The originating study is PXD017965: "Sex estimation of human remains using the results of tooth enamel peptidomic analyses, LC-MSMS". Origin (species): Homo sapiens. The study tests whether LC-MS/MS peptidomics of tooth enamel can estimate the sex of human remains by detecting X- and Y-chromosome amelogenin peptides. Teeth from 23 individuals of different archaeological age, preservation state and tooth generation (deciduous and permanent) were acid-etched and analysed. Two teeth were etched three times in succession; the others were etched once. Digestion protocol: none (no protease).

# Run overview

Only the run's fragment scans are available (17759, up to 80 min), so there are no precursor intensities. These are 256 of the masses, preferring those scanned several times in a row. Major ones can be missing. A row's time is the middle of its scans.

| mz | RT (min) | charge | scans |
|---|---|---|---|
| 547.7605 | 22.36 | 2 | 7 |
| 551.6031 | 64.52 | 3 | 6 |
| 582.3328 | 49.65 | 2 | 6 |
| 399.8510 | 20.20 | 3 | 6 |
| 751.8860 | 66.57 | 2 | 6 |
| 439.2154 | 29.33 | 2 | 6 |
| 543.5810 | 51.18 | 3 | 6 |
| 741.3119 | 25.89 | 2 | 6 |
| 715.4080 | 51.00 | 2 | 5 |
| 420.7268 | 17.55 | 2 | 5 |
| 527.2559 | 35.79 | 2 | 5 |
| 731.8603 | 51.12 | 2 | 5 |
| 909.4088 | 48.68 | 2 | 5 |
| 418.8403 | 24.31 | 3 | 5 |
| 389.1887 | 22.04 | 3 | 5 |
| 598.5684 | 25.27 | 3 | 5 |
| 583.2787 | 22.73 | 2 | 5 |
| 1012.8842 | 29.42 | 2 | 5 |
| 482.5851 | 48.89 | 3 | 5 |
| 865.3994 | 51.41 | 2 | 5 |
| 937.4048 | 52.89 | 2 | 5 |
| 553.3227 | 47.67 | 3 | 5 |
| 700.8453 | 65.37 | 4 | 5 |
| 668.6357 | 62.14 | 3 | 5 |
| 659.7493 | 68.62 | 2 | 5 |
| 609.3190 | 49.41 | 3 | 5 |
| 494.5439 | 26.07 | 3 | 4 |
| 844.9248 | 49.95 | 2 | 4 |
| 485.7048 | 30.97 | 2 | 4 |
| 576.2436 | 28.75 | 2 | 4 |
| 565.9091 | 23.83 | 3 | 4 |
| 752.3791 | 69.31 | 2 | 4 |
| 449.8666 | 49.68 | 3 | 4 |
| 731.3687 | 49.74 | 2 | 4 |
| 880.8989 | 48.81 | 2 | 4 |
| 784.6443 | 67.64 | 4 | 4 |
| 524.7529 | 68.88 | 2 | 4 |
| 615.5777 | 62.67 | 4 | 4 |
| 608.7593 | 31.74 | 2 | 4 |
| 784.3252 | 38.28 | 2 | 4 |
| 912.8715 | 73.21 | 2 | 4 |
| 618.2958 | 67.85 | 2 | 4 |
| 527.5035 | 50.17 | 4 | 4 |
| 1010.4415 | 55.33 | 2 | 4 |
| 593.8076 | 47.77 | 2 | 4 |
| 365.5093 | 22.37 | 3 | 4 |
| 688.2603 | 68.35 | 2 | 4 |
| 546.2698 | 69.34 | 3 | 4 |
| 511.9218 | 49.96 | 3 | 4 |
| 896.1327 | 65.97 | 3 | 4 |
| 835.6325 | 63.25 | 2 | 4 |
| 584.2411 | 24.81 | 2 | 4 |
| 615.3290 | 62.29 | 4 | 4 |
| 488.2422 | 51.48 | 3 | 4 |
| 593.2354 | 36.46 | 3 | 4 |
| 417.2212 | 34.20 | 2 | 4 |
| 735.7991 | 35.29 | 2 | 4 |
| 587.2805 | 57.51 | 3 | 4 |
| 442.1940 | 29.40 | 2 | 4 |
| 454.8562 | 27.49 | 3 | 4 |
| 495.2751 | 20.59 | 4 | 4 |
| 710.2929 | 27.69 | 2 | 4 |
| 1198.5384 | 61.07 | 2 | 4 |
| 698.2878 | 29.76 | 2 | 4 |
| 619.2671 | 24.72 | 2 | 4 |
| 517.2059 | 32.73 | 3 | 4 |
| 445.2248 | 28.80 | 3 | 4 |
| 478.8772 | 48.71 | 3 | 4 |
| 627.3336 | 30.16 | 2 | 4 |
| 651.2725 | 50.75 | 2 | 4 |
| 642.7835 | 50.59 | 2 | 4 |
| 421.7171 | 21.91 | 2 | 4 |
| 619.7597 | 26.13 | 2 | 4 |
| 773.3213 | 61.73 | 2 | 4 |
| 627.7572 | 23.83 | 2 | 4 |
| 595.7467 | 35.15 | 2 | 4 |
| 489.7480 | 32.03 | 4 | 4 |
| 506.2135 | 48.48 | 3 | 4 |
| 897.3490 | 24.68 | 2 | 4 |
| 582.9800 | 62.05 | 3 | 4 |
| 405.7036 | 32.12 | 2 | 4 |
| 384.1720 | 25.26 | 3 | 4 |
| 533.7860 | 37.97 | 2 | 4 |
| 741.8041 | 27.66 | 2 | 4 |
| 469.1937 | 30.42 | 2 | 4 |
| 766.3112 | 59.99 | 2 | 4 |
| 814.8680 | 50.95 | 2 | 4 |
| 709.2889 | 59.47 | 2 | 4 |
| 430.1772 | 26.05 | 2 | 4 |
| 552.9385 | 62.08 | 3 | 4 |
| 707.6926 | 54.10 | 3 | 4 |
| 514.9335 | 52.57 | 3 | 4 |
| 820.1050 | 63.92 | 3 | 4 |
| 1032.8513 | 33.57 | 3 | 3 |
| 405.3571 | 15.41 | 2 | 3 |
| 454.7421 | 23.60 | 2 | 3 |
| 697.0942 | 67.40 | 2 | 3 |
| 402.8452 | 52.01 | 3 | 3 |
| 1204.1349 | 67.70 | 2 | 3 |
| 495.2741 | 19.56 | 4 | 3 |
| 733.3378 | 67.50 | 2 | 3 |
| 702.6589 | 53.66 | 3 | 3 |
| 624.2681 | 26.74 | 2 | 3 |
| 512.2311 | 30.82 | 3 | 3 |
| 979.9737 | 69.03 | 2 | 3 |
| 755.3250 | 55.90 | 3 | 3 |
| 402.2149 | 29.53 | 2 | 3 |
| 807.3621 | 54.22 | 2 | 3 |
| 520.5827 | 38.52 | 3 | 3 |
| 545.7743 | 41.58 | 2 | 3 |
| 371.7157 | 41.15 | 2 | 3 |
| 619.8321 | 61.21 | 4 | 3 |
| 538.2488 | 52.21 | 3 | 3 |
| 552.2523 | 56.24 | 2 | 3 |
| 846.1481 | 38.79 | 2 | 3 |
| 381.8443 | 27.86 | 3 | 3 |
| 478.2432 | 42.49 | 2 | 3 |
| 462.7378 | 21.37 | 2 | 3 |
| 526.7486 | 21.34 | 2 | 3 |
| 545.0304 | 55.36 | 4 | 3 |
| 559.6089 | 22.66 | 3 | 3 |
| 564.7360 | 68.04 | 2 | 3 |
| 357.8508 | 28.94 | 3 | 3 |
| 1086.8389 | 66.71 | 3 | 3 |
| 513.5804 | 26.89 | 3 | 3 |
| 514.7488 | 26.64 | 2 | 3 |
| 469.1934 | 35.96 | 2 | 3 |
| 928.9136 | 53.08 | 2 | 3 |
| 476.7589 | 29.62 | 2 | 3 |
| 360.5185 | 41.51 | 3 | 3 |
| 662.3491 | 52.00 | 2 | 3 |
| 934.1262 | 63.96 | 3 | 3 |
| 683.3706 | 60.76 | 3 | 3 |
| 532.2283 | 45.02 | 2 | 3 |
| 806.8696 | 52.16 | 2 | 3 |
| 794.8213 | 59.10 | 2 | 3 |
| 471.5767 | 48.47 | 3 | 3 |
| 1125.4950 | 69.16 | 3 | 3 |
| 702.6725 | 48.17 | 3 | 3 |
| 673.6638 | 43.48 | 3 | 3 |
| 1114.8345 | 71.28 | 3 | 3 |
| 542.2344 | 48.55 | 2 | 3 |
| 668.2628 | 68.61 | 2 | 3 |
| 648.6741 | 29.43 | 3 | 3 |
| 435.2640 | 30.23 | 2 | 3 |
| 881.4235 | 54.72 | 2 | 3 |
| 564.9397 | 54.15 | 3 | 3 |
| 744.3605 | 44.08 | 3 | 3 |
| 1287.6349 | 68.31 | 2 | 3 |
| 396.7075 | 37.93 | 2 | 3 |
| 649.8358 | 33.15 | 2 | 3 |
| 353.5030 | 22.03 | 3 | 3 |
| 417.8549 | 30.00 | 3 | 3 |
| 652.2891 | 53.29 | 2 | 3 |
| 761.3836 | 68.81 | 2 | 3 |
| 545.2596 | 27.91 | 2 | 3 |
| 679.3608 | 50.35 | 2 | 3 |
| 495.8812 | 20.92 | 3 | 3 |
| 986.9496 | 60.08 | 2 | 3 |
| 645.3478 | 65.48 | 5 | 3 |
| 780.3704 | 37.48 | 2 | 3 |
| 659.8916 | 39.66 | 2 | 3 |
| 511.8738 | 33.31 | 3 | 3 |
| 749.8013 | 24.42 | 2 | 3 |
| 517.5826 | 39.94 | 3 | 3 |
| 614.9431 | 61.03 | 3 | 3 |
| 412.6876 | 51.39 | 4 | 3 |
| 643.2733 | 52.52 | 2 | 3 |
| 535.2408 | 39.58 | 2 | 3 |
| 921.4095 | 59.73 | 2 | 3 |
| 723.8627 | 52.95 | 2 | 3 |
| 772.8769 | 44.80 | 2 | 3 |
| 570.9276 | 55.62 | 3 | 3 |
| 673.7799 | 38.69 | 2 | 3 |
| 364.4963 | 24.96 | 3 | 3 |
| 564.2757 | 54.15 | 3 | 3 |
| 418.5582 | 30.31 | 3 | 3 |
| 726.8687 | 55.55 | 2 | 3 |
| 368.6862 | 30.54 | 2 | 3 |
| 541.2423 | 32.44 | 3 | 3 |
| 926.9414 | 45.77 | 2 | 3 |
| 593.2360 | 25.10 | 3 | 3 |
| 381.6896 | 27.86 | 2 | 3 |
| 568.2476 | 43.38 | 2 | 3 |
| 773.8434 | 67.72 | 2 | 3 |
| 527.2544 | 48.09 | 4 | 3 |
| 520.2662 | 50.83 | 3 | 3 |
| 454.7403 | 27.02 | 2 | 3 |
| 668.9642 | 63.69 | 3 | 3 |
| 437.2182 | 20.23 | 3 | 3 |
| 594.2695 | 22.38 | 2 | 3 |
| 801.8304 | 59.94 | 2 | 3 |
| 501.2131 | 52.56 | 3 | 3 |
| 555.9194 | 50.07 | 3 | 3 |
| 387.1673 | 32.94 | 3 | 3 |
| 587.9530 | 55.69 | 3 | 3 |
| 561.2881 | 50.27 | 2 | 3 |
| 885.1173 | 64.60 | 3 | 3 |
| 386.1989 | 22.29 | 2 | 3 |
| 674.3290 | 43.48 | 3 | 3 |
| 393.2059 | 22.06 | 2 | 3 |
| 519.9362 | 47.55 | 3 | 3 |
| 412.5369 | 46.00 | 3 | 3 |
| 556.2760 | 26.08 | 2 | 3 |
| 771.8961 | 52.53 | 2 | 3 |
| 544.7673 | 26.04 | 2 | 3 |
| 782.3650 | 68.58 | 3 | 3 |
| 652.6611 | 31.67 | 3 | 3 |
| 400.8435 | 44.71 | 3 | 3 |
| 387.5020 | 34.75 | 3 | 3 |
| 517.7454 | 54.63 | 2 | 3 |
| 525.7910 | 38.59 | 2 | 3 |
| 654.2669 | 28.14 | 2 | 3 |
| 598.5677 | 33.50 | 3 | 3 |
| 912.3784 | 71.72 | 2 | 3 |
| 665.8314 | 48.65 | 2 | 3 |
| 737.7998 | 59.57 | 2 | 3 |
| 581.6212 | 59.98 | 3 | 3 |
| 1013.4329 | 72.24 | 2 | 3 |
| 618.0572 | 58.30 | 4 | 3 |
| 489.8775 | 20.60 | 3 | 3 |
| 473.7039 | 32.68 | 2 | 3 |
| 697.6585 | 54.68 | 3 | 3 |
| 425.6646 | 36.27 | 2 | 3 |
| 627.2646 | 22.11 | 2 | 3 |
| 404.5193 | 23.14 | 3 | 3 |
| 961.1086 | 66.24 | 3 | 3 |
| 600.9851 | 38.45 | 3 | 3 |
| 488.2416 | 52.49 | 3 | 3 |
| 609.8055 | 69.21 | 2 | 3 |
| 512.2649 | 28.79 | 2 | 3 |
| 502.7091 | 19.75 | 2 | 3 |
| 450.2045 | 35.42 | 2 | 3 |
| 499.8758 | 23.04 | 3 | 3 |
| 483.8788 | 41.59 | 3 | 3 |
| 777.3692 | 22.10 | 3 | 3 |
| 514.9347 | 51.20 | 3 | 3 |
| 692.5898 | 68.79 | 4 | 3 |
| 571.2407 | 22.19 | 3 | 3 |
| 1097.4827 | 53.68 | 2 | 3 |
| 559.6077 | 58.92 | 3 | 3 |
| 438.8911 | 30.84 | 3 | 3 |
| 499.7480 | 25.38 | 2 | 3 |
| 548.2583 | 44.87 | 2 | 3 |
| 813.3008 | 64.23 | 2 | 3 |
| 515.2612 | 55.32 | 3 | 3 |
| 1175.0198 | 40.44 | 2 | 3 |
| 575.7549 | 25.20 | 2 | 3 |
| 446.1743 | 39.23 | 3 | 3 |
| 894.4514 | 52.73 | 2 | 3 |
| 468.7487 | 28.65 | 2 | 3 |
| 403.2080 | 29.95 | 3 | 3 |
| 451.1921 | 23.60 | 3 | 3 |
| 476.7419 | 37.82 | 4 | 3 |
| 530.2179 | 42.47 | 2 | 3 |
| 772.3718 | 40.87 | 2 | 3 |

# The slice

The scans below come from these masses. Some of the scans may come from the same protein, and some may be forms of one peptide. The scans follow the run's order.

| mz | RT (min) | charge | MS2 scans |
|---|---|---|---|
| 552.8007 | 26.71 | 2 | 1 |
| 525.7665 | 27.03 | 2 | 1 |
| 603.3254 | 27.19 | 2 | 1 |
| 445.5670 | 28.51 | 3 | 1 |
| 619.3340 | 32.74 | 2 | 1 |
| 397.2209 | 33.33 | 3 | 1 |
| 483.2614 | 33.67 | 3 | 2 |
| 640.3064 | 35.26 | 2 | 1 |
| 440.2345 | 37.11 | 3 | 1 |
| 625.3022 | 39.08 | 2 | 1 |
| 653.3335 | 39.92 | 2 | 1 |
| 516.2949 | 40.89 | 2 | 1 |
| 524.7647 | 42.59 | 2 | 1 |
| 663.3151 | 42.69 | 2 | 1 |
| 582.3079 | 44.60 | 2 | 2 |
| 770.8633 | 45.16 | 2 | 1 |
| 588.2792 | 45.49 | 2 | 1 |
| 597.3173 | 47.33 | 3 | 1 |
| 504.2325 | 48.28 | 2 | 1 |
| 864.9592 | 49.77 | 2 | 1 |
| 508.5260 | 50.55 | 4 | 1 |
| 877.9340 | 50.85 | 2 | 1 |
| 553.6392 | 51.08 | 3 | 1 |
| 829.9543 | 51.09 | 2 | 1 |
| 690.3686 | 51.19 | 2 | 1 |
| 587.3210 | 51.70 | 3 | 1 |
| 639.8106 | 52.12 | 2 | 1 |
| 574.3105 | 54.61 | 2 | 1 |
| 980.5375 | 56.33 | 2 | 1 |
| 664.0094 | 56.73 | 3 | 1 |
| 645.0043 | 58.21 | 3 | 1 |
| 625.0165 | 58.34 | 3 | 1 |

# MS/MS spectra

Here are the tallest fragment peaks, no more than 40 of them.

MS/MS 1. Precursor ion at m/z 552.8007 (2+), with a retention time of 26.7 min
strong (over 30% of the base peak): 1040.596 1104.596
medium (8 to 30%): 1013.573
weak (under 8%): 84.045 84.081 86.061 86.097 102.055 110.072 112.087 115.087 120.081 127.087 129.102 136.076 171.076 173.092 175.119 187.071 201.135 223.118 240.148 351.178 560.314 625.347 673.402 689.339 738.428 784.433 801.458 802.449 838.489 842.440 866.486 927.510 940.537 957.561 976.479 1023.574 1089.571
What each peak is: 175.119 y1 +R, 560.314 y5, 673.402 y6 +L, 801.458 y7 +Q, 957.561 y8 +R, 689.339 b6, 784.433 y7-17, 940.537 y8-17, 240.148 b2-64, 738.428 b7-64, 866.486 b8-64, 1104.596 parent, 84.045 Imm-Q-17, 86.097 Imm-L/I, 112.087 Imm-R-17
Suggested sequence: M(ox)RQLGSLQR [90%]
Protein: Ameloblastin (AMBN, Q9NP70)

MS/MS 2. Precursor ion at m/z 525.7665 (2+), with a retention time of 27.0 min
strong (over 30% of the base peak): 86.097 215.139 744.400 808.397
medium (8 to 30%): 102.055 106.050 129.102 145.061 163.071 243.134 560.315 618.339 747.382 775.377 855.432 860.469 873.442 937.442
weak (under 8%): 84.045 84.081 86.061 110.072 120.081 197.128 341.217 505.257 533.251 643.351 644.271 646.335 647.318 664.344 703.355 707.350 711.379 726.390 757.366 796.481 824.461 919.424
What each peak is: 106.050 y1 +S, 163.071 y2 +G, 560.315 y5 +RQL, 707.350 y6 +M(ox), 808.397 y7 +T, 937.442 y8 +E, 243.134 b2 +LE, 647.318 b5 +TM(ox)R, 775.377 b6 +Q, 145.061 y2-18, 643.351 y6-64, 744.400 y7-64, 873.442 y8-64, 919.424 y8-18, 711.379 b6-64, 757.366 b6-18, 824.461 b7-64, 215.139 a2, 747.382 a6, 533.251 internal TM(ox)RQ, 84.045 Imm-E-18, 86.097 Imm-L/I, 102.055 Imm-E
Suggested sequence: LETM(ox)RQLGS [99%]
Protein: Ameloblastin (AMBN, Q9NP70)

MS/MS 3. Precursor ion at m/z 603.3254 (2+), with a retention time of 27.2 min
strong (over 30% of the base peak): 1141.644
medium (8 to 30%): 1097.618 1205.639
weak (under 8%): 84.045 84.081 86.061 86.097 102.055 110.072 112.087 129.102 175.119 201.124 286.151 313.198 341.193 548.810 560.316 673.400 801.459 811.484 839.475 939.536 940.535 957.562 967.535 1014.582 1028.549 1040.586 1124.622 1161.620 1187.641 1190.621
Compared with scan 1, this peptide measures about 101.05 Da heavier. The peaks in common include scan 1's y1, y5, y6, y7 and y8.
What each peak is: 175.119 y1 +R, 560.316 y5, 673.400 y6 +L, 801.459 y7 +Q, 957.562 y8 +R, 286.151 y2-17, 940.535 y8-17, 341.193 b3-64, 839.475 b8-64, 967.535 b9-64, 1205.639 parent, 84.045 Imm-Q-17, 86.097 Imm-L/I, 112.087 Imm-R-17
Suggested sequence: TM(ox)RQLGSLQR [90%]
Protein: Ameloblastin (AMBN, Q9NP70)

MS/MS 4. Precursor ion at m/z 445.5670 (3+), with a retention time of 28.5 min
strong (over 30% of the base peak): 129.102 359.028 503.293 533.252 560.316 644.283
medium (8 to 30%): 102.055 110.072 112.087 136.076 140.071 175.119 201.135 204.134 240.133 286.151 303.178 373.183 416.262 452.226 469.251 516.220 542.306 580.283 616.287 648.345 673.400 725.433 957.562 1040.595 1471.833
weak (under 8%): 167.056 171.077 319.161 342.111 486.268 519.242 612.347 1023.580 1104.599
Relative to scan 3, the neutral mass is about 129.04 Da heavier. Shared peaks include that scan's y1, y5, y6 and y8.
What each peak is: 175.119 y1 +R, 303.178 y2 +Q, 416.262 y3 +L, 503.293 y4 +S, 560.316 y5 +G, 673.400 y6 +L, 957.562 y8 +RQ, 1104.599 y9 +M(ox), 286.151 y2-17, 486.268 y4-17, 542.306 y5-18, 1040.595 y9-64, 516.220 b4-18, 644.283 b5-18, 102.055 a1, 533.252 internal TM(ox)RQ, 112.087 Imm-R-17
Suggested sequence: ETM(ox)RQLGSLQR [99%]
Protein: Ameloblastin (AMBN, Q9NP70)

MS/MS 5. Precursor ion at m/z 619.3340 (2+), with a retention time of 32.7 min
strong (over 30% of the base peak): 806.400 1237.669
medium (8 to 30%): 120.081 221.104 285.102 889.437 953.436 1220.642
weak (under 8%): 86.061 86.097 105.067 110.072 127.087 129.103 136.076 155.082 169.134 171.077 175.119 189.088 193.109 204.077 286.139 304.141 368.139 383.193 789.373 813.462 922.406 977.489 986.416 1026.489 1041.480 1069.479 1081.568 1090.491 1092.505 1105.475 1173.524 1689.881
What each peak is: 175.119 y1 +R, 1081.568 y9, 813.462 b7, 1237.669 parent, 86.097 Imm-L/I, 136.076 Imm-Y
Suggested sequence: RLNTLSQYSR [90%]
Protein: Ameloblastin (AMBN, Q9NP70)

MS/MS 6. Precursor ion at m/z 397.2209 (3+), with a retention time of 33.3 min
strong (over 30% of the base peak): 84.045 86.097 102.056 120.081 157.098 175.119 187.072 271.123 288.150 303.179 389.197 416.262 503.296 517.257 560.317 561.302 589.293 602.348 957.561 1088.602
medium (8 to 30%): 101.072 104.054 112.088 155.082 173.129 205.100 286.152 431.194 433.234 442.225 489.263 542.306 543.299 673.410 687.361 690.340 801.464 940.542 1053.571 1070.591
Relative to scan 3, the neutral mass is about 16.00 Da lighter. Shared peaks include scan 3's y1, y5, y7 and y8.
What each peak is: 175.119 y1 +R, 303.179 y2 +Q, 416.262 y3 +L, 503.296 y4 +S, 560.317 y5 +G, 801.464 y7 +QL, 957.561 y8 +R, 1088.602 y9 +M, 389.197 b3 +TMR, 517.257 b4 +Q, 687.361 b6 +LG, 286.152 y2-17, 542.306 y5-18, 940.542 y8-17, 1070.591 y9-18, 205.100 a2, 489.263 a4, 288.150 internal MR, 84.045 Imm-Q-17, 86.097 Imm-L/I, 101.072 Imm-Q, 104.054 Imm-M, 112.088 Imm-R-17
Suggested sequence: TMRQLGSLQR [99%]
Protein: Ameloblastin (AMBN, Q9NP70)

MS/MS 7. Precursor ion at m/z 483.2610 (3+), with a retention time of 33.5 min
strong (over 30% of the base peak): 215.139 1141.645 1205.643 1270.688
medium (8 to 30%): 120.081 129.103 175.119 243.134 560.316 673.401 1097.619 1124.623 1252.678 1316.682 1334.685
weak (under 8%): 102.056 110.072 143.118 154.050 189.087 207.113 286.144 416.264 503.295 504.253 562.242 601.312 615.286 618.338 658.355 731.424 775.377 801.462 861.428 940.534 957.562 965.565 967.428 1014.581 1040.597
Against scan 4, the neutral mass is about 113.08 Da heavier. The peaks in common include scan 4's y1, y3, y4, y5, y6 and y8.
What each peak is: 175.119 y1 +R, 416.264 y3 +LQ, 503.295 y4 +S, 560.316 y5 +G, 673.401 y6 +L, 801.462 y7 +Q, 957.562 y8 +R, 1205.643 y10 +TM(ox), 1334.685 y11 +E, 243.134 b2 +LE, 775.377 b6, 940.534 y8-17, 1040.597 y9-64, 1141.645 y10-64, 1270.688 y11-64, 1316.682 y11-18, 215.139 a2, 102.056 Imm-E
Suggested sequence: LETM(ox)RQLGSLQR [99%]
Protein: Ameloblastin (AMBN, Q9NP70)

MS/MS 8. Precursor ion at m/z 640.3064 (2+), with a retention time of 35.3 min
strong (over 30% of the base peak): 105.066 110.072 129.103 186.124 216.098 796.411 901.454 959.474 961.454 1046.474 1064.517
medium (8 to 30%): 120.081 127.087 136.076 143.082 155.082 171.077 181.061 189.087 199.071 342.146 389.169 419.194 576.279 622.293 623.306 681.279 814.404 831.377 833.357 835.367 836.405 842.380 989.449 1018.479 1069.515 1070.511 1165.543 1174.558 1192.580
What each peak is: 901.454 y8, 1064.517 y9 +Y, 1192.580 y10 +Q, 216.098 b2 +SQ, 622.293 b5 +YSR, 842.380 b7 +YG, 989.449 b8 +F, 1046.474 b9 +G, 1174.558 b10 +K, 796.411 y7-18, 199.071 b2-17, 961.454 a8, 1018.479 a9, 120.081 Imm-F, 136.076 Imm-Y
Suggested sequence: SQYSRYGFGKS [99%]
Protein: Ameloblastin (AMBN, Q9NP70)

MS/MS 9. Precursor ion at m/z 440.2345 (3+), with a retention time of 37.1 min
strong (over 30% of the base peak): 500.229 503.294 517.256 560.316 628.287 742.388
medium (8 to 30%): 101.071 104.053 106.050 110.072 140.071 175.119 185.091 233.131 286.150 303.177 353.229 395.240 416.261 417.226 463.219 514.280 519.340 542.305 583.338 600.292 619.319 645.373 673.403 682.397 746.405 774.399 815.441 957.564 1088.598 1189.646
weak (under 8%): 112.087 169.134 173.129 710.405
Against scan 4, the neutral mass is about 16.00 Da lighter. Recurring here: scan 4's y1, y2, y3, y4, y5, y6 and y8. Moved by the same mass: that scan's y9 to 1088.598.
What each peak is: 175.119 y1 +R, 303.177 y2 +Q, 416.261 y3 +L, 503.294 y4 +S, 560.316 y5 +G, 673.403 y6 +L, 957.564 y8 +RQ, 1088.598 y9 +M, 1189.646 y10 +T, 286.150 y2-17, 542.305 y5-18, 500.229 b4-18, 628.287 b5-18, 517.256 internal TMRQ, 101.071 Imm-Q, 104.053 Imm-M, 112.087 Imm-R-17
Suggested sequence: ETMRQLGSLQR [99%]
Protein: Ameloblastin (AMBN, Q9NP70)

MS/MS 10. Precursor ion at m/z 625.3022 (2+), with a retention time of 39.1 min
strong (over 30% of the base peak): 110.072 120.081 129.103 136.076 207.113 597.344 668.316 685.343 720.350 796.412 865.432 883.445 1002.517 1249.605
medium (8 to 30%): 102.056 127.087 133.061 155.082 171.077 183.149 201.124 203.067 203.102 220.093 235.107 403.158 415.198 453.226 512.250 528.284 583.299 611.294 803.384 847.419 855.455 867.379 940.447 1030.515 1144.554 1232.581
What each peak is: 220.093 y2 +NS, 611.294 b5, 668.316 b6 +G, 796.412 b7 +K, 883.445 b8 +S, 1030.515 b9 +F, 1144.554 b10 +N, 203.067 y2-17, 865.432 b8-18, 583.299 a5, 1002.517 a9, 1249.605 parent, 120.081 Imm-F, 136.076 Imm-Y
Suggested sequence: SRYGFGKSFNS [99%]
Protein: Ameloblastin (AMBN, Q9NP70)

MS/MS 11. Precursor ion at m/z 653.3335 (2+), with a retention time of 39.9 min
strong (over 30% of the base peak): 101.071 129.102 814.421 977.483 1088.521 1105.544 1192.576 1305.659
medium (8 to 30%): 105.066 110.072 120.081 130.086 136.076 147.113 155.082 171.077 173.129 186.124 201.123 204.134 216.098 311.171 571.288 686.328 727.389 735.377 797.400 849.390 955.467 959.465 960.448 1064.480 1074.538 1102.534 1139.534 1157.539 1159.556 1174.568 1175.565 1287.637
What each peak is: 147.113 y1 +K, 204.134 y2 +G, 571.288 y5 +YGF, 727.389 y6 +R, 814.421 y7 +S, 977.483 y8 +Y, 1105.544 y9 +Q, 1192.576 y10 +S, 201.123 b2 +LS, 735.377 b6, 955.467 b8 +YG, 1102.534 b9 +F, 1159.556 b10 +G, 129.102 y1-18, 130.086 y1-17, 186.124 y2-18, 797.400 y7-17, 959.465 y8-18, 1088.521 y9-17, 1174.568 y10-18, 311.171 b3-18, 173.129 a2, 1074.538 a9, 1305.659 parent, 216.098 internal SQ, 101.071 Imm-Q, 120.081 Imm-F, 136.076 Imm-Y, 1175.565 y10-18+i
Suggested sequence: LSQYSRYGFGK [99%]
Protein: Ameloblastin (AMBN, Q9NP70)

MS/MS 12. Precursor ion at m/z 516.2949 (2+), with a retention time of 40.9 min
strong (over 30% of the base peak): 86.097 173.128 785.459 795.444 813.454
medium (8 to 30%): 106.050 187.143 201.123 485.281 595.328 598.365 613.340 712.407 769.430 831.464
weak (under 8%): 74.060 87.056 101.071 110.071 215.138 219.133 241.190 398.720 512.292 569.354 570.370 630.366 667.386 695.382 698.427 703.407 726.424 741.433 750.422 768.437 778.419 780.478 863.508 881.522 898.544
What each peak is: 106.050 y1 +S, 219.133 y2 +L, 703.407 y6, 831.464 y7 +Q, 201.123 b2 +SL, 485.281 b4 +QR, 598.365 b5 +L, 712.407 b6 +N, 813.454 b7 +T, 695.382 b6-17, 795.444 b7-18, 398.720 b7-17(2+), 173.128 a2, 570.370 a5, 785.459 a7, 187.143 internal TL-28, 215.138 internal TL, 512.292 internal QRLN, 74.060 Imm-T, 86.097 Imm-L/I, 87.056 Imm-N, 101.071 Imm-Q
Suggested sequence: SLQRLNTLS [99%]
Protein: Ameloblastin (AMBN, Q9NP70)

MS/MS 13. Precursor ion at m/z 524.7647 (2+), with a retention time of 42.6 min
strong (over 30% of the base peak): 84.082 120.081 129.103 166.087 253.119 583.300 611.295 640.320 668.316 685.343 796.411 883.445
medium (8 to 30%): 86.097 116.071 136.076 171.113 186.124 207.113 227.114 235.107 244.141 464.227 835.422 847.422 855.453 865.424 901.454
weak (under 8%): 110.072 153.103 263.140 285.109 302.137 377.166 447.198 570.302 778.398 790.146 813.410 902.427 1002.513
Relative to scan 10, the neutral mass is about 201.08 Da lighter. Recurring here: that scan's b5, b6, b7 and b8.
What each peak is: 166.087 y1 +F, 253.119 y2 +S, 244.141 b2 +SR, 464.227 b4 +YG, 611.295 b5 +F, 668.316 b6 +G, 796.411 b7 +K, 883.445 b8 +S, 235.107 y2-18, 227.114 b2-17, 447.198 b4-17, 778.398 b7-18, 583.300 a5, 640.320 a6, 855.453 a8, 186.124 internal GK, 84.082 Imm-K-17, 120.081 Imm-F, 136.076 Imm-Y
Suggested sequence: SRYGFGKSF [99%]
Protein: Ameloblastin (AMBN, Q9NP70)

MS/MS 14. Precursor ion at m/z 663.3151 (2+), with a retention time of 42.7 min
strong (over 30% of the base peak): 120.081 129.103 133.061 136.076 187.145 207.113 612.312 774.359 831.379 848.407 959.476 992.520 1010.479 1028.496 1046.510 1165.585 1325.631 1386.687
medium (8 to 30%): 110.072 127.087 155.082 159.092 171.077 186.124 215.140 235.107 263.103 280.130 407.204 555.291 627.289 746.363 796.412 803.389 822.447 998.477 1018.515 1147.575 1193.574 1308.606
What each peak is: 133.061 y1 +N, 280.130 y2 +F, 407.204 b3 +YSR, 627.289 b5 +YG, 774.359 b6 +F, 831.379 b7 +G, 959.476 b8 +K, 1046.510 b9 +S, 1193.574 b10 +F, 263.103 y2-17, 1028.496 b9-18, 746.363 a6, 803.389 a7, 1018.515 a9, 1165.585 a10, 1325.631 parent, 186.124 internal GK, 207.113 internal SF-28, 235.107 internal SF, 120.081 Imm-F, 136.076 Imm-Y
Suggested sequence: YSRYGFGKSFN [99%]
Protein: Ameloblastin (AMBN, Q9NP70)

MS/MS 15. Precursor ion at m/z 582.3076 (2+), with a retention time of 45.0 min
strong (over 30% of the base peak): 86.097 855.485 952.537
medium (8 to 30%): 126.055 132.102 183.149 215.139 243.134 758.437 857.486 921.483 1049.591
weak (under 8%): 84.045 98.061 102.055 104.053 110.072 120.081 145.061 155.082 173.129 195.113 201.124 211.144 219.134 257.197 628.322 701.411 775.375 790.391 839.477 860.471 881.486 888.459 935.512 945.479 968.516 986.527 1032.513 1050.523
Relative to scan 2, the neutral mass is about 113.08 Da heavier. The peaks in common include that scan's b2 and b6. Shifted by that mass: that scan's y1 to 219.134 (y2 here), y7 to 921.483 (y8 here), y8 to 1050.523 (y9 here).
What each peak is: 132.102 y1 +L, 219.134 y2 +S, 921.483 y8, 1050.523 y9 +E, 243.134 b2 +LE, 775.375 b6, 888.459 b7 +L, 945.479 b8 +G, 1032.513 b9 +S, 201.124 y2-18, 857.486 y8-64, 986.527 y9-64, 881.486 b8-64, 968.516 b9-64, 215.139 a2, 860.471 a7, 84.045 Imm-E-18, 86.097 Imm-L/I, 102.055 Imm-E, 104.053 Imm-M
Suggested sequence: LETM(ox)RQLGSL [99%]
Protein: Ameloblastin (AMBN, Q9NP70)

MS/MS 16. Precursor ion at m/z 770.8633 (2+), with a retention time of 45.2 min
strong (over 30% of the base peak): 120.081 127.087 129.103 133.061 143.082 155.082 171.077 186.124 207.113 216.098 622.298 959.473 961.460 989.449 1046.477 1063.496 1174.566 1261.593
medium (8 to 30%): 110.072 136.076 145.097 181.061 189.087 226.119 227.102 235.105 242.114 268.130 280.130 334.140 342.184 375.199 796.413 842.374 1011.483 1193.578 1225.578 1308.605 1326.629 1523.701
Relative to scan 14, the neutral mass is about 215.10 Da heavier. Shared peaks include scan 14's y1 and y2. Moved by the same mass: scan 14's b3 to 622.298 (b5 here), b5 to 842.374 (b7 here), b6 to 989.449 (b8 here), b7 to 1046.477 (b9 here), b8 to 1174.566 (b10 here).
What each peak is: 133.061 y1 +N, 280.130 y2 +F, 216.098 b2 +SQ, 622.298 b5 +YSR, 842.374 b7 +YG, 989.449 b8 +F, 1046.477 b9 +G, 1174.566 b10 +K, 1261.593 b11 +S, 1308.605 y11-17, 961.460 a8, 120.081 Imm-F, 136.076 Imm-Y
Suggested sequence: SQYSRYGFGKSFN [99%]
Protein: Ameloblastin (AMBN, Q9NP70)

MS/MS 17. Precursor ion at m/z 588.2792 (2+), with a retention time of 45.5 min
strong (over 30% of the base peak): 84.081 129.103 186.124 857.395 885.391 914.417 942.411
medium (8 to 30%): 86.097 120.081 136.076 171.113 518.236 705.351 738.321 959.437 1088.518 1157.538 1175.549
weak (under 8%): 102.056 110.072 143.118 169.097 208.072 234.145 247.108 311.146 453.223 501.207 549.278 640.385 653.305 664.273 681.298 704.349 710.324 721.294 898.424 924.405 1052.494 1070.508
Relative to scan 8, the neutral mass is about 104.05 Da lighter. Moved by the same mass: scan 8's b5 to 518.236 (b4 here), b7 to 738.321 (b6 here), b8 to 885.391 (b7 here), b9 to 942.411 (b8 here), b10 to 1070.508 (b9 here).
What each peak is: 234.145 y2 +KS, 518.236 b4, 681.298 b5 +Y, 738.321 b6 +G, 885.391 b7 +F, 942.411 b8 +G, 1070.508 b9 +K, 501.207 b4-17, 664.273 b5-17, 721.294 b6-17, 924.405 b8-18, 1052.494 b9-18, 247.108 a2, 653.305 a5, 710.324 a6, 857.395 a7, 914.417 a8, 1175.549 parent, 84.081 Imm-K-17, 120.081 Imm-F, 136.076 Imm-Y
Suggested sequence: (pyro)-QYSRYGFGKS [99%]
Protein: Ameloblastin (AMBN, Q9NP70)

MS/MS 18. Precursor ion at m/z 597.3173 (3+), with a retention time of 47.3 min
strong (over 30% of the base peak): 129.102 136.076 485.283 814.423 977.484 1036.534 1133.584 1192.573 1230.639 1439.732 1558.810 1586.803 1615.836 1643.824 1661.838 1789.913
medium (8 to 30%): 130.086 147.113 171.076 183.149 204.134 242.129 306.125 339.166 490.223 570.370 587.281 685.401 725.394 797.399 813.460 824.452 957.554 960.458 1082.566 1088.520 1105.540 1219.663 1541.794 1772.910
Relative to scan 11, this peptide measures about 484.28 Da heavier. The peaks in common include that scan's y1, y2, y7, y8, y9 and y10. Moved by the same mass: scan 11's b2 to 685.401 (b6 here), b6 to 1219.663 (b10 here), b8 to 1439.732 (b12 here), b9 to 1586.803 (b13 here), b10 to 1643.824 (b14 here).
What each peak is: 147.113 y1 +K, 204.134 y2 +G, 814.423 y7, 977.484 y8 +Y, 1105.540 y9 +Q, 1192.573 y10 +S, 485.283 b4, 685.401 b6 +LS, 813.460 b7 +Q, 1219.663 b10 +YSR, 1439.732 b12 +YG, 1586.803 b13 +F, 1643.824 b14 +G, 129.102 y1-18, 130.086 y1-17, 797.399 y7-17, 960.458 y8-17, 1088.520 y9-17, 1558.810 a13, 1615.836 a14, 136.076 Imm-Y
Suggested sequence: RLNTLSQYSRYGFGK [99%]
Protein: Ameloblastin (AMBN, Q9NP70)

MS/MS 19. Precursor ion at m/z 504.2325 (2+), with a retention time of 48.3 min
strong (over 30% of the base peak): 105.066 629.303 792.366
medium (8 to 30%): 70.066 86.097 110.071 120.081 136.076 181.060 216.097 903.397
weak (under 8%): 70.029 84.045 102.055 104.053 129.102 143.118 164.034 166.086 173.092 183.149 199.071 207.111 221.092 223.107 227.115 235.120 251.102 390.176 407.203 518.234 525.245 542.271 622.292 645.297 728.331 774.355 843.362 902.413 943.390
Relative to scan 8, the neutral mass is about 272.15 Da lighter. Shared peaks include that scan's b2 and b5. Shifted by that mass: that scan's y8 to 629.303 (y5 here), y9 to 792.366 (y6 here).
What each peak is: 166.086 y1 +F, 223.107 y2 +G, 542.271 y4 +RY, 629.303 y5 +S, 792.366 y6 +Y, 216.097 b2 +SQ, 622.292 b5 +YSR, 525.245 y4-17, 774.355 y6-18, 902.413 y7-18, 903.397 y7-17, 199.071 b2-17, 221.092 internal YG, 251.102 internal YS, 407.203 internal YSR, 84.045 Imm-Q-17, 120.081 Imm-F, 136.076 Imm-Y
Suggested sequence: SQYSRYGF [99%]
Protein: Ameloblastin (AMBN, Q9NP70)

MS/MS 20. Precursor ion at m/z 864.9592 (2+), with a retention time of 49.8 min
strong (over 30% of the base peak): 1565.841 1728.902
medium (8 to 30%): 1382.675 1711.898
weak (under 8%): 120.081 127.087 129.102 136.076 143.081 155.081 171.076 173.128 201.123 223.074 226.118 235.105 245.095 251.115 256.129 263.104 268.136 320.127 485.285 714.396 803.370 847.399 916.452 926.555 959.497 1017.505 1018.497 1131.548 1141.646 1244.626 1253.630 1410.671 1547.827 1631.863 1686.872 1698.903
Compared with scan 12, this peptide measures about 697.33 Da heavier. The peaks in common include that scan's b2 and b4. Shifted by that mass: scan 12's y1 to 803.370 (y6 here), y2 to 916.452 (y7 here).
What each peak is: 803.370 y6, 916.452 y7 +L, 1017.505 y8 +T, 1131.548 y9 +N, 1244.626 y10 +L, 201.123 b2 +SL, 485.285 b4 +QR, 926.555 b8, 1141.646 b10 +SQ, 1547.827 b13 +YSR, 173.128 a2, 1728.902 parent, 136.076 Imm-Y
Suggested sequence: SLQRLNTLSQYSRY [90%]
Protein: Ameloblastin (AMBN, Q9NP70)

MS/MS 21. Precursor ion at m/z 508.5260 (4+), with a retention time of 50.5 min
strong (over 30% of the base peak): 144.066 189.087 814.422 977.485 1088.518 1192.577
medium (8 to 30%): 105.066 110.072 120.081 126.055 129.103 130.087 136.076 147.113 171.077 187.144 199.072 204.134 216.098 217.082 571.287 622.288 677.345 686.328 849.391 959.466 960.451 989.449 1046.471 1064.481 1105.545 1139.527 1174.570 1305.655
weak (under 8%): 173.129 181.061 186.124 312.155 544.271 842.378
Relative to scan 18, this peptide measures about 241.14 Da heavier. The peaks in common include that scan's y1, y2, y7, y8, y9 and y10.
What each peak is: 147.113 y1 +K, 204.134 y2 +G, 571.287 y5 +YGF, 814.422 y7 +SR, 977.485 y8 +Y, 1105.545 y9 +Q, 1192.577 y10 +S, 1305.655 y11 +L, 129.103 y1-18, 130.087 y1-17, 186.124 y2-18, 959.466 y8-18, 960.451 y8-17, 1088.518 y9-17, 544.271 y9-18(2+), 1174.570 y10-18, 216.098 internal NT, 120.081 Imm-F, 136.076 Imm-Y
Suggested sequence: LQRLNTLSQYSRYGFGK [99%]
Protein: Ameloblastin (AMBN, Q9NP70)

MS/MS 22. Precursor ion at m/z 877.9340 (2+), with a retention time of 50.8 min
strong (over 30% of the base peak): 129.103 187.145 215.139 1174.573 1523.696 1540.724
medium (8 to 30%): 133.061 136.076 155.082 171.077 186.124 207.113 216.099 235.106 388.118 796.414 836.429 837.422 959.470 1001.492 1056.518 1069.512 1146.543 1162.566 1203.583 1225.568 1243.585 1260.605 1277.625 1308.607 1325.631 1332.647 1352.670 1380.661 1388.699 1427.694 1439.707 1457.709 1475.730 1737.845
Against scan 16, the neutral mass is about 214.14 Da heavier. The peaks in common include scan 16's y1. Moved by the same mass: that scan's b5 to 836.429 (b7 here), b7 to 1056.518 (b9 here), b8 to 1203.583 (b10 here), b9 to 1260.605 (b11 here), b10 to 1388.699 (b12 here).
What each peak is: 133.061 y1 +N, 1162.566 y10, 1325.631 y11 +Y, 1540.724 y13 +SQ, 215.139 b2 +TL, 836.429 b7, 1056.518 b9 +YG, 1203.583 b10 +F, 1260.605 b11 +G, 1388.699 b12 +K, 1475.730 b13 +S, 1308.607 y11-17, 1523.696 y13-17, 1243.585 b11-17, 1457.709 b13-18, 187.145 a2, 186.124 internal GK, 216.099 internal SQ, 136.076 Imm-Y
Suggested sequence: TLSQYSRYGFGKSFN [90%]
Protein: Ameloblastin (AMBN, Q9NP70)

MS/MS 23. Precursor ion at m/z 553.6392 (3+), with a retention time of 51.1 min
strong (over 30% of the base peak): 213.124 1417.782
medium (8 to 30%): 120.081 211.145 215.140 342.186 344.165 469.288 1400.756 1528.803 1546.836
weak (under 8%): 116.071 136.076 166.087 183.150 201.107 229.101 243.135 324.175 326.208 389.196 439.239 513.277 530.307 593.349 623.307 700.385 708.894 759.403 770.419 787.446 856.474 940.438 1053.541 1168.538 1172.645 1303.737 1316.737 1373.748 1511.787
What each peak is: 530.307 y4, 787.446 y7 +GSL, 708.894 y12(2+), 243.135 b2 +LE, 513.277 y4-17, 770.419 y7-17, 700.385 y12-17(2+), 1528.803 y13-17, 215.140 a2
Suggested sequence: LETMRQLGSLQRLN [60%]
Protein: Ameloblastin (AMBN, Q9NP70), if the peptide is right

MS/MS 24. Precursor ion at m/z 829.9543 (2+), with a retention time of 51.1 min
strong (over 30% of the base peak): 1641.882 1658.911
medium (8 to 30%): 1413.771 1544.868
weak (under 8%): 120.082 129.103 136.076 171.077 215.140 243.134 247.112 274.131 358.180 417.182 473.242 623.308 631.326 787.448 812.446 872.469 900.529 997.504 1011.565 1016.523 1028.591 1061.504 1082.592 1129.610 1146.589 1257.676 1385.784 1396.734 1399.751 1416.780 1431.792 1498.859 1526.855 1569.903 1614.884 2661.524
What each peak is: 787.448 y7, 900.529 y8 +L, 1028.591 y9 +Q, 1416.780 y12 +TMR, 243.134 b2 +LE, 631.326 b5 +TMR, 872.469 b7 +QL, 1016.523 b9 +GS, 1129.610 b10 +L, 1257.676 b11 +Q, 1413.771 b12 +R, 1526.855 b13 +L, 1011.565 y9-17, 1399.751 y12-17, 1396.734 b12-17, 215.140 a2, 1385.784 a12, 1498.859 a13, 1658.911 parent
Suggested sequence: LETMRQLGSLQRLN [99%]
Protein: Ameloblastin (AMBN, Q9NP70)

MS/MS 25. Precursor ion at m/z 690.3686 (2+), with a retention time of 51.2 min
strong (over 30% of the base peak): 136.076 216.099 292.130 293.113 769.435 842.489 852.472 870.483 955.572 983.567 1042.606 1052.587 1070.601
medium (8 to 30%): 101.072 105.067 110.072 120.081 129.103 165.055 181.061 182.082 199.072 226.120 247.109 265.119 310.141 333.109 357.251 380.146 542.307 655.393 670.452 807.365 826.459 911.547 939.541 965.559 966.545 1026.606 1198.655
What each peak is: 182.082 y1 +Y, 310.141 y2 +Q, 542.307 b5, 655.393 b6 +L, 769.435 b7 +N, 870.483 b8 +T, 983.567 b9 +L, 1070.601 b10 +S, 1198.655 b11 +Q, 292.130 y2-18, 293.113 y2-17, 380.146 y3-17, 852.472 b8-18, 965.559 b9-18, 966.545 b9-17, 1052.587 b10-18, 842.489 a8, 955.572 a9, 1042.606 a10, 216.099 internal NT, 101.072 Imm-Q, 136.076 Imm-Y
Suggested sequence: GSLQRLNTLSQY [99%]
Protein: Ameloblastin (AMBN, Q9NP70)

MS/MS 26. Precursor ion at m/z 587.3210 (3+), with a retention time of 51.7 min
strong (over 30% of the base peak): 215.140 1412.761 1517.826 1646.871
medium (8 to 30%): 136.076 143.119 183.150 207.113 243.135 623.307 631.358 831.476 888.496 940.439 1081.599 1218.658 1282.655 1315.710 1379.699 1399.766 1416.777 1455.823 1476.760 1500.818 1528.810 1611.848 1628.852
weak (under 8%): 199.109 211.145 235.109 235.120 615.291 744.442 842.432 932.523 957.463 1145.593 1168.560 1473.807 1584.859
Against scan 24, this peptide measures about 101.05 Da heavier. Shared peaks include scan 24's b2. Shifted by that mass: that scan's y7 to 888.496 (y8 here), y12 to 1517.826 (y13 here).
What each peak is: 631.358 y5, 744.442 y6 +L, 831.476 y7 +S, 888.496 y8 +G, 1416.777 y12, 1517.826 y13 +T, 1646.871 y14 +E, 243.135 b2 +LE, 1399.766 y12-17, 1500.818 y13-17, 1628.852 y14-18, 215.140 a2
Suggested sequence: LETMRQLGSLQRLNT [99%]
Protein: Ameloblastin (AMBN, Q9NP70)

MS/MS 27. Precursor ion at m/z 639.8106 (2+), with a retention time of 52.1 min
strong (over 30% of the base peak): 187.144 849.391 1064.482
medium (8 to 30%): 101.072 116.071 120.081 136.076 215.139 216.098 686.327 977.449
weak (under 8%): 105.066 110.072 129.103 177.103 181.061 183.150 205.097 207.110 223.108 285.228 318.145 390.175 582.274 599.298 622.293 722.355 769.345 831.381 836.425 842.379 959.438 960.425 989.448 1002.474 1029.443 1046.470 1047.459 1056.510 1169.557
Against scan 22, the neutral mass is about 476.25 Da lighter. The peaks in common include scan 22's b2, b7 and b9. Moved by the same mass: that scan's y10 to 686.327 (y6 here), y11 to 849.391 (y7 here), y13 to 1064.482 (y9 here).
What each peak is: 223.108 y2 +FG, 599.298 y5 +RYG, 686.327 y6 +S, 849.391 y7 +Y, 977.449 y8 +Q, 1064.482 y9 +S, 215.139 b2 +TL, 836.425 b7, 1056.510 b9 +YG, 205.097 y2-18, 582.274 y5-17, 831.381 y7-18, 959.438 y8-18, 960.425 y8-17, 1046.470 y9-18, 1047.459 y9-17, 187.144 a2, 216.098 internal SQ, 101.072 Imm-Q, 120.081 Imm-F, 136.076 Imm-Y
Suggested sequence: TLSQYSRYGFG [99%]
Protein: Ameloblastin (AMBN, Q9NP70)

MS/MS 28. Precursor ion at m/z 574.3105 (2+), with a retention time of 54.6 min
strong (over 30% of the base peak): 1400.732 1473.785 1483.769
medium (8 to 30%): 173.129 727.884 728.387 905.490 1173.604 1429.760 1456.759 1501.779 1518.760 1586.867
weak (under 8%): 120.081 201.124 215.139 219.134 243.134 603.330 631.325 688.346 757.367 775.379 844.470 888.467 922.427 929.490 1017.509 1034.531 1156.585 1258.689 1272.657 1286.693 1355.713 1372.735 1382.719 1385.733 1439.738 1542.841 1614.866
Against scan 15, this peptide measures about 15.99 Da lighter. Shared peaks include scan 15's b2 and y2. Shifted by that mass: scan 15's b8 to 929.490, y8 to 905.490, y9 to 1034.531.
What each peak is: 219.134 y2 +SL, 905.490 y8, 1034.531 y9 +E, 243.134 b2 +LE, 631.325 b5 +TMR, 929.490 b8 +QLG, 201.124 y2-18, 888.467 y8-17, 1017.509 y9-17, 215.139 a2, 603.330 a5
Suggested sequence: LETMRQLGSL [90%]
Protein: Ameloblastin (AMBN, Q9NP70)

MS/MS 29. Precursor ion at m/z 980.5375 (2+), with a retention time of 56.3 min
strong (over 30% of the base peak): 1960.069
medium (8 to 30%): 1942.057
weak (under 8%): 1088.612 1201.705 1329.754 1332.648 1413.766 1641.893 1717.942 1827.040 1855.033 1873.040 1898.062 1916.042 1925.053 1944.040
Compared with scan 24, this peptide measures about 301.17 Da heavier. The peaks in common include scan 24's b12. Shifted by that mass: that scan's y7 to 1088.612 (y10 here), y8 to 1201.705 (y11 here), y9 to 1329.754 (y12 here), y12 to 1717.942 (y15 here).
What each peak is: 1088.612 y10, 1201.705 y11 +L, 1329.754 y12 +Q, 1717.942 y15 +TMR, 1413.766 b12, 1855.033 b16, 1827.040 a16, 1960.069 parent
Suggested sequence: LETMRQLGSLQRLNTLS [90%]
Protein: Ameloblastin (AMBN, Q9NP70)

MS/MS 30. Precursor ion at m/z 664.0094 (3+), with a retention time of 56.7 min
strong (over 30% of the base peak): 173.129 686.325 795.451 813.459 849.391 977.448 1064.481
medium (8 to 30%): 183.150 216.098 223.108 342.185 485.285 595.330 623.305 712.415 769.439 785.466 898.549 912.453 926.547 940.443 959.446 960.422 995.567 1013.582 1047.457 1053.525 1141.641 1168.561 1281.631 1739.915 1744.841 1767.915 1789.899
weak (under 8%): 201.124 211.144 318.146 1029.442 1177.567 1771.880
Compared with scan 20, the neutral mass is about 261.10 Da heavier. Recurring here: that scan's b2, b4, b8 and b10. Moved by the same mass: scan 20's y6 to 1064.481 (y9 here), y7 to 1177.567 (y10 here).
What each peak is: 223.108 y2 +FG, 686.325 y6, 849.391 y7 +Y, 977.448 y8 +Q, 1064.481 y9 +S, 1177.567 y10 +L, 1789.899 y15, 201.124 b2 +SL, 485.285 b4 +QR, 712.415 b6 +LN, 813.459 b7 +T, 926.547 b8 +L, 1013.582 b9 +S, 1141.641 b10 +Q, 1767.915 b15, 959.446 y8-18, 960.422 y8-17, 1047.457 y9-17, 1771.880 y15-18, 795.451 b7-18, 995.567 b9-18, 173.129 a2, 785.466 a7, 898.549 a8, 1739.915 a15, 216.098 internal NT
Suggested sequence: SLQRLNTLSQYSRYGFG [99%]
Protein: Ameloblastin (AMBN, Q9NP70)

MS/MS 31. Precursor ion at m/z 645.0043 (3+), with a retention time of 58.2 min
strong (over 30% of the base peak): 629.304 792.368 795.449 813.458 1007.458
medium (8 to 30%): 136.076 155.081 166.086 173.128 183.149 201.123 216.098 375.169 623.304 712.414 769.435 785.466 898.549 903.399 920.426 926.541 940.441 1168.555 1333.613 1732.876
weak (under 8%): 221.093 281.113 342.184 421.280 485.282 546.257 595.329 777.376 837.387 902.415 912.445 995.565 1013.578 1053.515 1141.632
Compared with scan 30, this peptide measures about 57.02 Da lighter. The peaks in common include that scan's b2, b4, b6, b7, b8, b9 and b10. Moved by the same mass: scan 30's y6 to 629.304 (y5 here), y7 to 792.368 (y6 here), y8 to 920.426 (y7 here), y9 to 1007.458 (y8 here), y15 to 1732.876 (y14 here).
What each peak is: 166.086 y1 +F, 629.304 y5, 792.368 y6 +Y, 920.426 y7 +Q, 1007.458 y8 +S, 1732.876 y14, 201.123 b2 +SL, 485.282 b4 +QR, 712.414 b6 +LN, 813.458 b7 +T, 926.541 b8 +L, 1013.578 b9 +S, 1141.632 b10 +Q, 902.415 y7-18, 903.399 y7-17, 795.449 b7-18, 995.565 b9-18, 173.128 a2, 785.466 a7, 898.549 a8, 216.098 internal NT, 221.093 internal YG, 136.076 Imm-Y
Suggested sequence: SLQRLNTLSQYSRYGF [99%]
Protein: Ameloblastin (AMBN, Q9NP70)

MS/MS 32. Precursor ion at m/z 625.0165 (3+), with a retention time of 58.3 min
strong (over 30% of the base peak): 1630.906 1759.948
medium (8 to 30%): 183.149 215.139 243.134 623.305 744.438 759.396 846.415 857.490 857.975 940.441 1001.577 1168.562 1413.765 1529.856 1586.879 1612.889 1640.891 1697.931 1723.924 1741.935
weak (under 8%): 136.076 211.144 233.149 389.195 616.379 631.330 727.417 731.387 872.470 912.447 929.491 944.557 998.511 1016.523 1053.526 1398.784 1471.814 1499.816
Compared with scan 29, the neutral mass is about 87.03 Da lighter. Shared peaks include scan 29's b12. Shifted by that mass: scan 29's y10 to 1001.577 (y9 here), y15 to 1630.906 (y14 here).
What each peak is: 233.149 y2 +TL, 616.379 y5 +RLN, 744.438 y6 +Q, 944.557 y8 +SL, 1001.577 y9 +G, 1529.856 y13, 1630.906 y14 +T, 1759.948 y15 +E, 243.134 b2 +LE, 631.330 b5 +TMR, 872.470 b7 +QL, 929.491 b8 +G, 1016.523 b9 +S, 1413.765 b12 +LQR, 1640.891 b14 +LN, 1741.935 b15 +T, 727.417 y6-17, 1612.889 y14-18, 998.511 b9-18, 1723.924 b15-18, 215.139 a2, 389.195 internal TMR
Suggested sequence: LETMRQLGSLQRLNTL [99%]
Protein: Ameloblastin (AMBN, Q9NP70)

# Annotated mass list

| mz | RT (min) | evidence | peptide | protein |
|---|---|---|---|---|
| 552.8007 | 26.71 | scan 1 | M(ox)RQLGSLQR | AMBN |
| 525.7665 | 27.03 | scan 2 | LETM(ox)RQLGS | AMBN |
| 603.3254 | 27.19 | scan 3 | TM(ox)RQLGSLQR | AMBN |
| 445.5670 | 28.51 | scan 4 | ETM(ox)RQLGSLQR | AMBN |
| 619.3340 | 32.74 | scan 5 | RLNTLSQYSR | AMBN |
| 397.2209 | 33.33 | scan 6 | TMRQLGSLQR | AMBN |
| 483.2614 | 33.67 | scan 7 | LETM(ox)RQLGSLQR | AMBN |
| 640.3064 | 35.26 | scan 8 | SQYSRYGFGKS | AMBN |
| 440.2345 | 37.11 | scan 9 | ETMRQLGSLQR | AMBN |
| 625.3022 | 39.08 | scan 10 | SRYGFGKSFNS | AMBN |
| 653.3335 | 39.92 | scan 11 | LSQYSRYGFGK | AMBN |
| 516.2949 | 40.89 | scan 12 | SLQRLNTLS | AMBN |
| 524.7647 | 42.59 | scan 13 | SRYGFGKSF | AMBN |
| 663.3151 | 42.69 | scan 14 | YSRYGFGKSFN | AMBN |
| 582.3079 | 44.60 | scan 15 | LETM(ox)RQLGSL | AMBN |
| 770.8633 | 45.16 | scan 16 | SQYSRYGFGKSFN | AMBN |
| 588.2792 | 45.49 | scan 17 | (pyro)-QYSRYGFGKS | AMBN |
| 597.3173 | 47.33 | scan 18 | RLNTLSQYSRYGFGK | AMBN |
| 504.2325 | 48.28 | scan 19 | SQYSRYGF | AMBN |
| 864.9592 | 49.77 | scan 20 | SLQRLNTLSQYSRY | AMBN |
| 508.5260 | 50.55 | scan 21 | LQRLNTLSQYSRYGFGK | AMBN |
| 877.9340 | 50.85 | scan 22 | TLSQYSRYGFGKSFN | AMBN |
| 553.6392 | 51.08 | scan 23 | LETMRQLGSLQRLN (uncertain) | AMBN, if the peptide is right |
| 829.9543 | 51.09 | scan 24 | LETMRQLGSLQRLN | AMBN |
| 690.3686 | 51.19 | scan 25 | GSLQRLNTLSQY | AMBN |
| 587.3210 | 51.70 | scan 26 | LETMRQLGSLQRLNT | AMBN |
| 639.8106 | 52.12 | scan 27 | TLSQYSRYGFG | AMBN |
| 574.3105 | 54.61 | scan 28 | LETMRQLGSL | AMBN |
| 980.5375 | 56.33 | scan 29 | LETMRQLGSLQRLNTLS | AMBN |
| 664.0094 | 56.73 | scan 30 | SLQRLNTLSQYSRYGFG | AMBN |
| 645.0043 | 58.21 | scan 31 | SLQRLNTLSQYSRYGF | AMBN |
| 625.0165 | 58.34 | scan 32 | LETMRQLGSLQRLNTL | AMBN |

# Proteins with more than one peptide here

- Scans 1, 2, 3, 4, 5, 6, 7, 8, 9, 10, 11, 12, 13, 14, 15, 16, 17, 18, 19, 20, 21, 22, 24, 25, 26, 27, 28, 29, 30, 31 and 32: 28 peptides of Ameloblastin (AMBN, Q9NP70). These scans cover residues 44-73 of its 447 residues. Scan 23 may belong here too.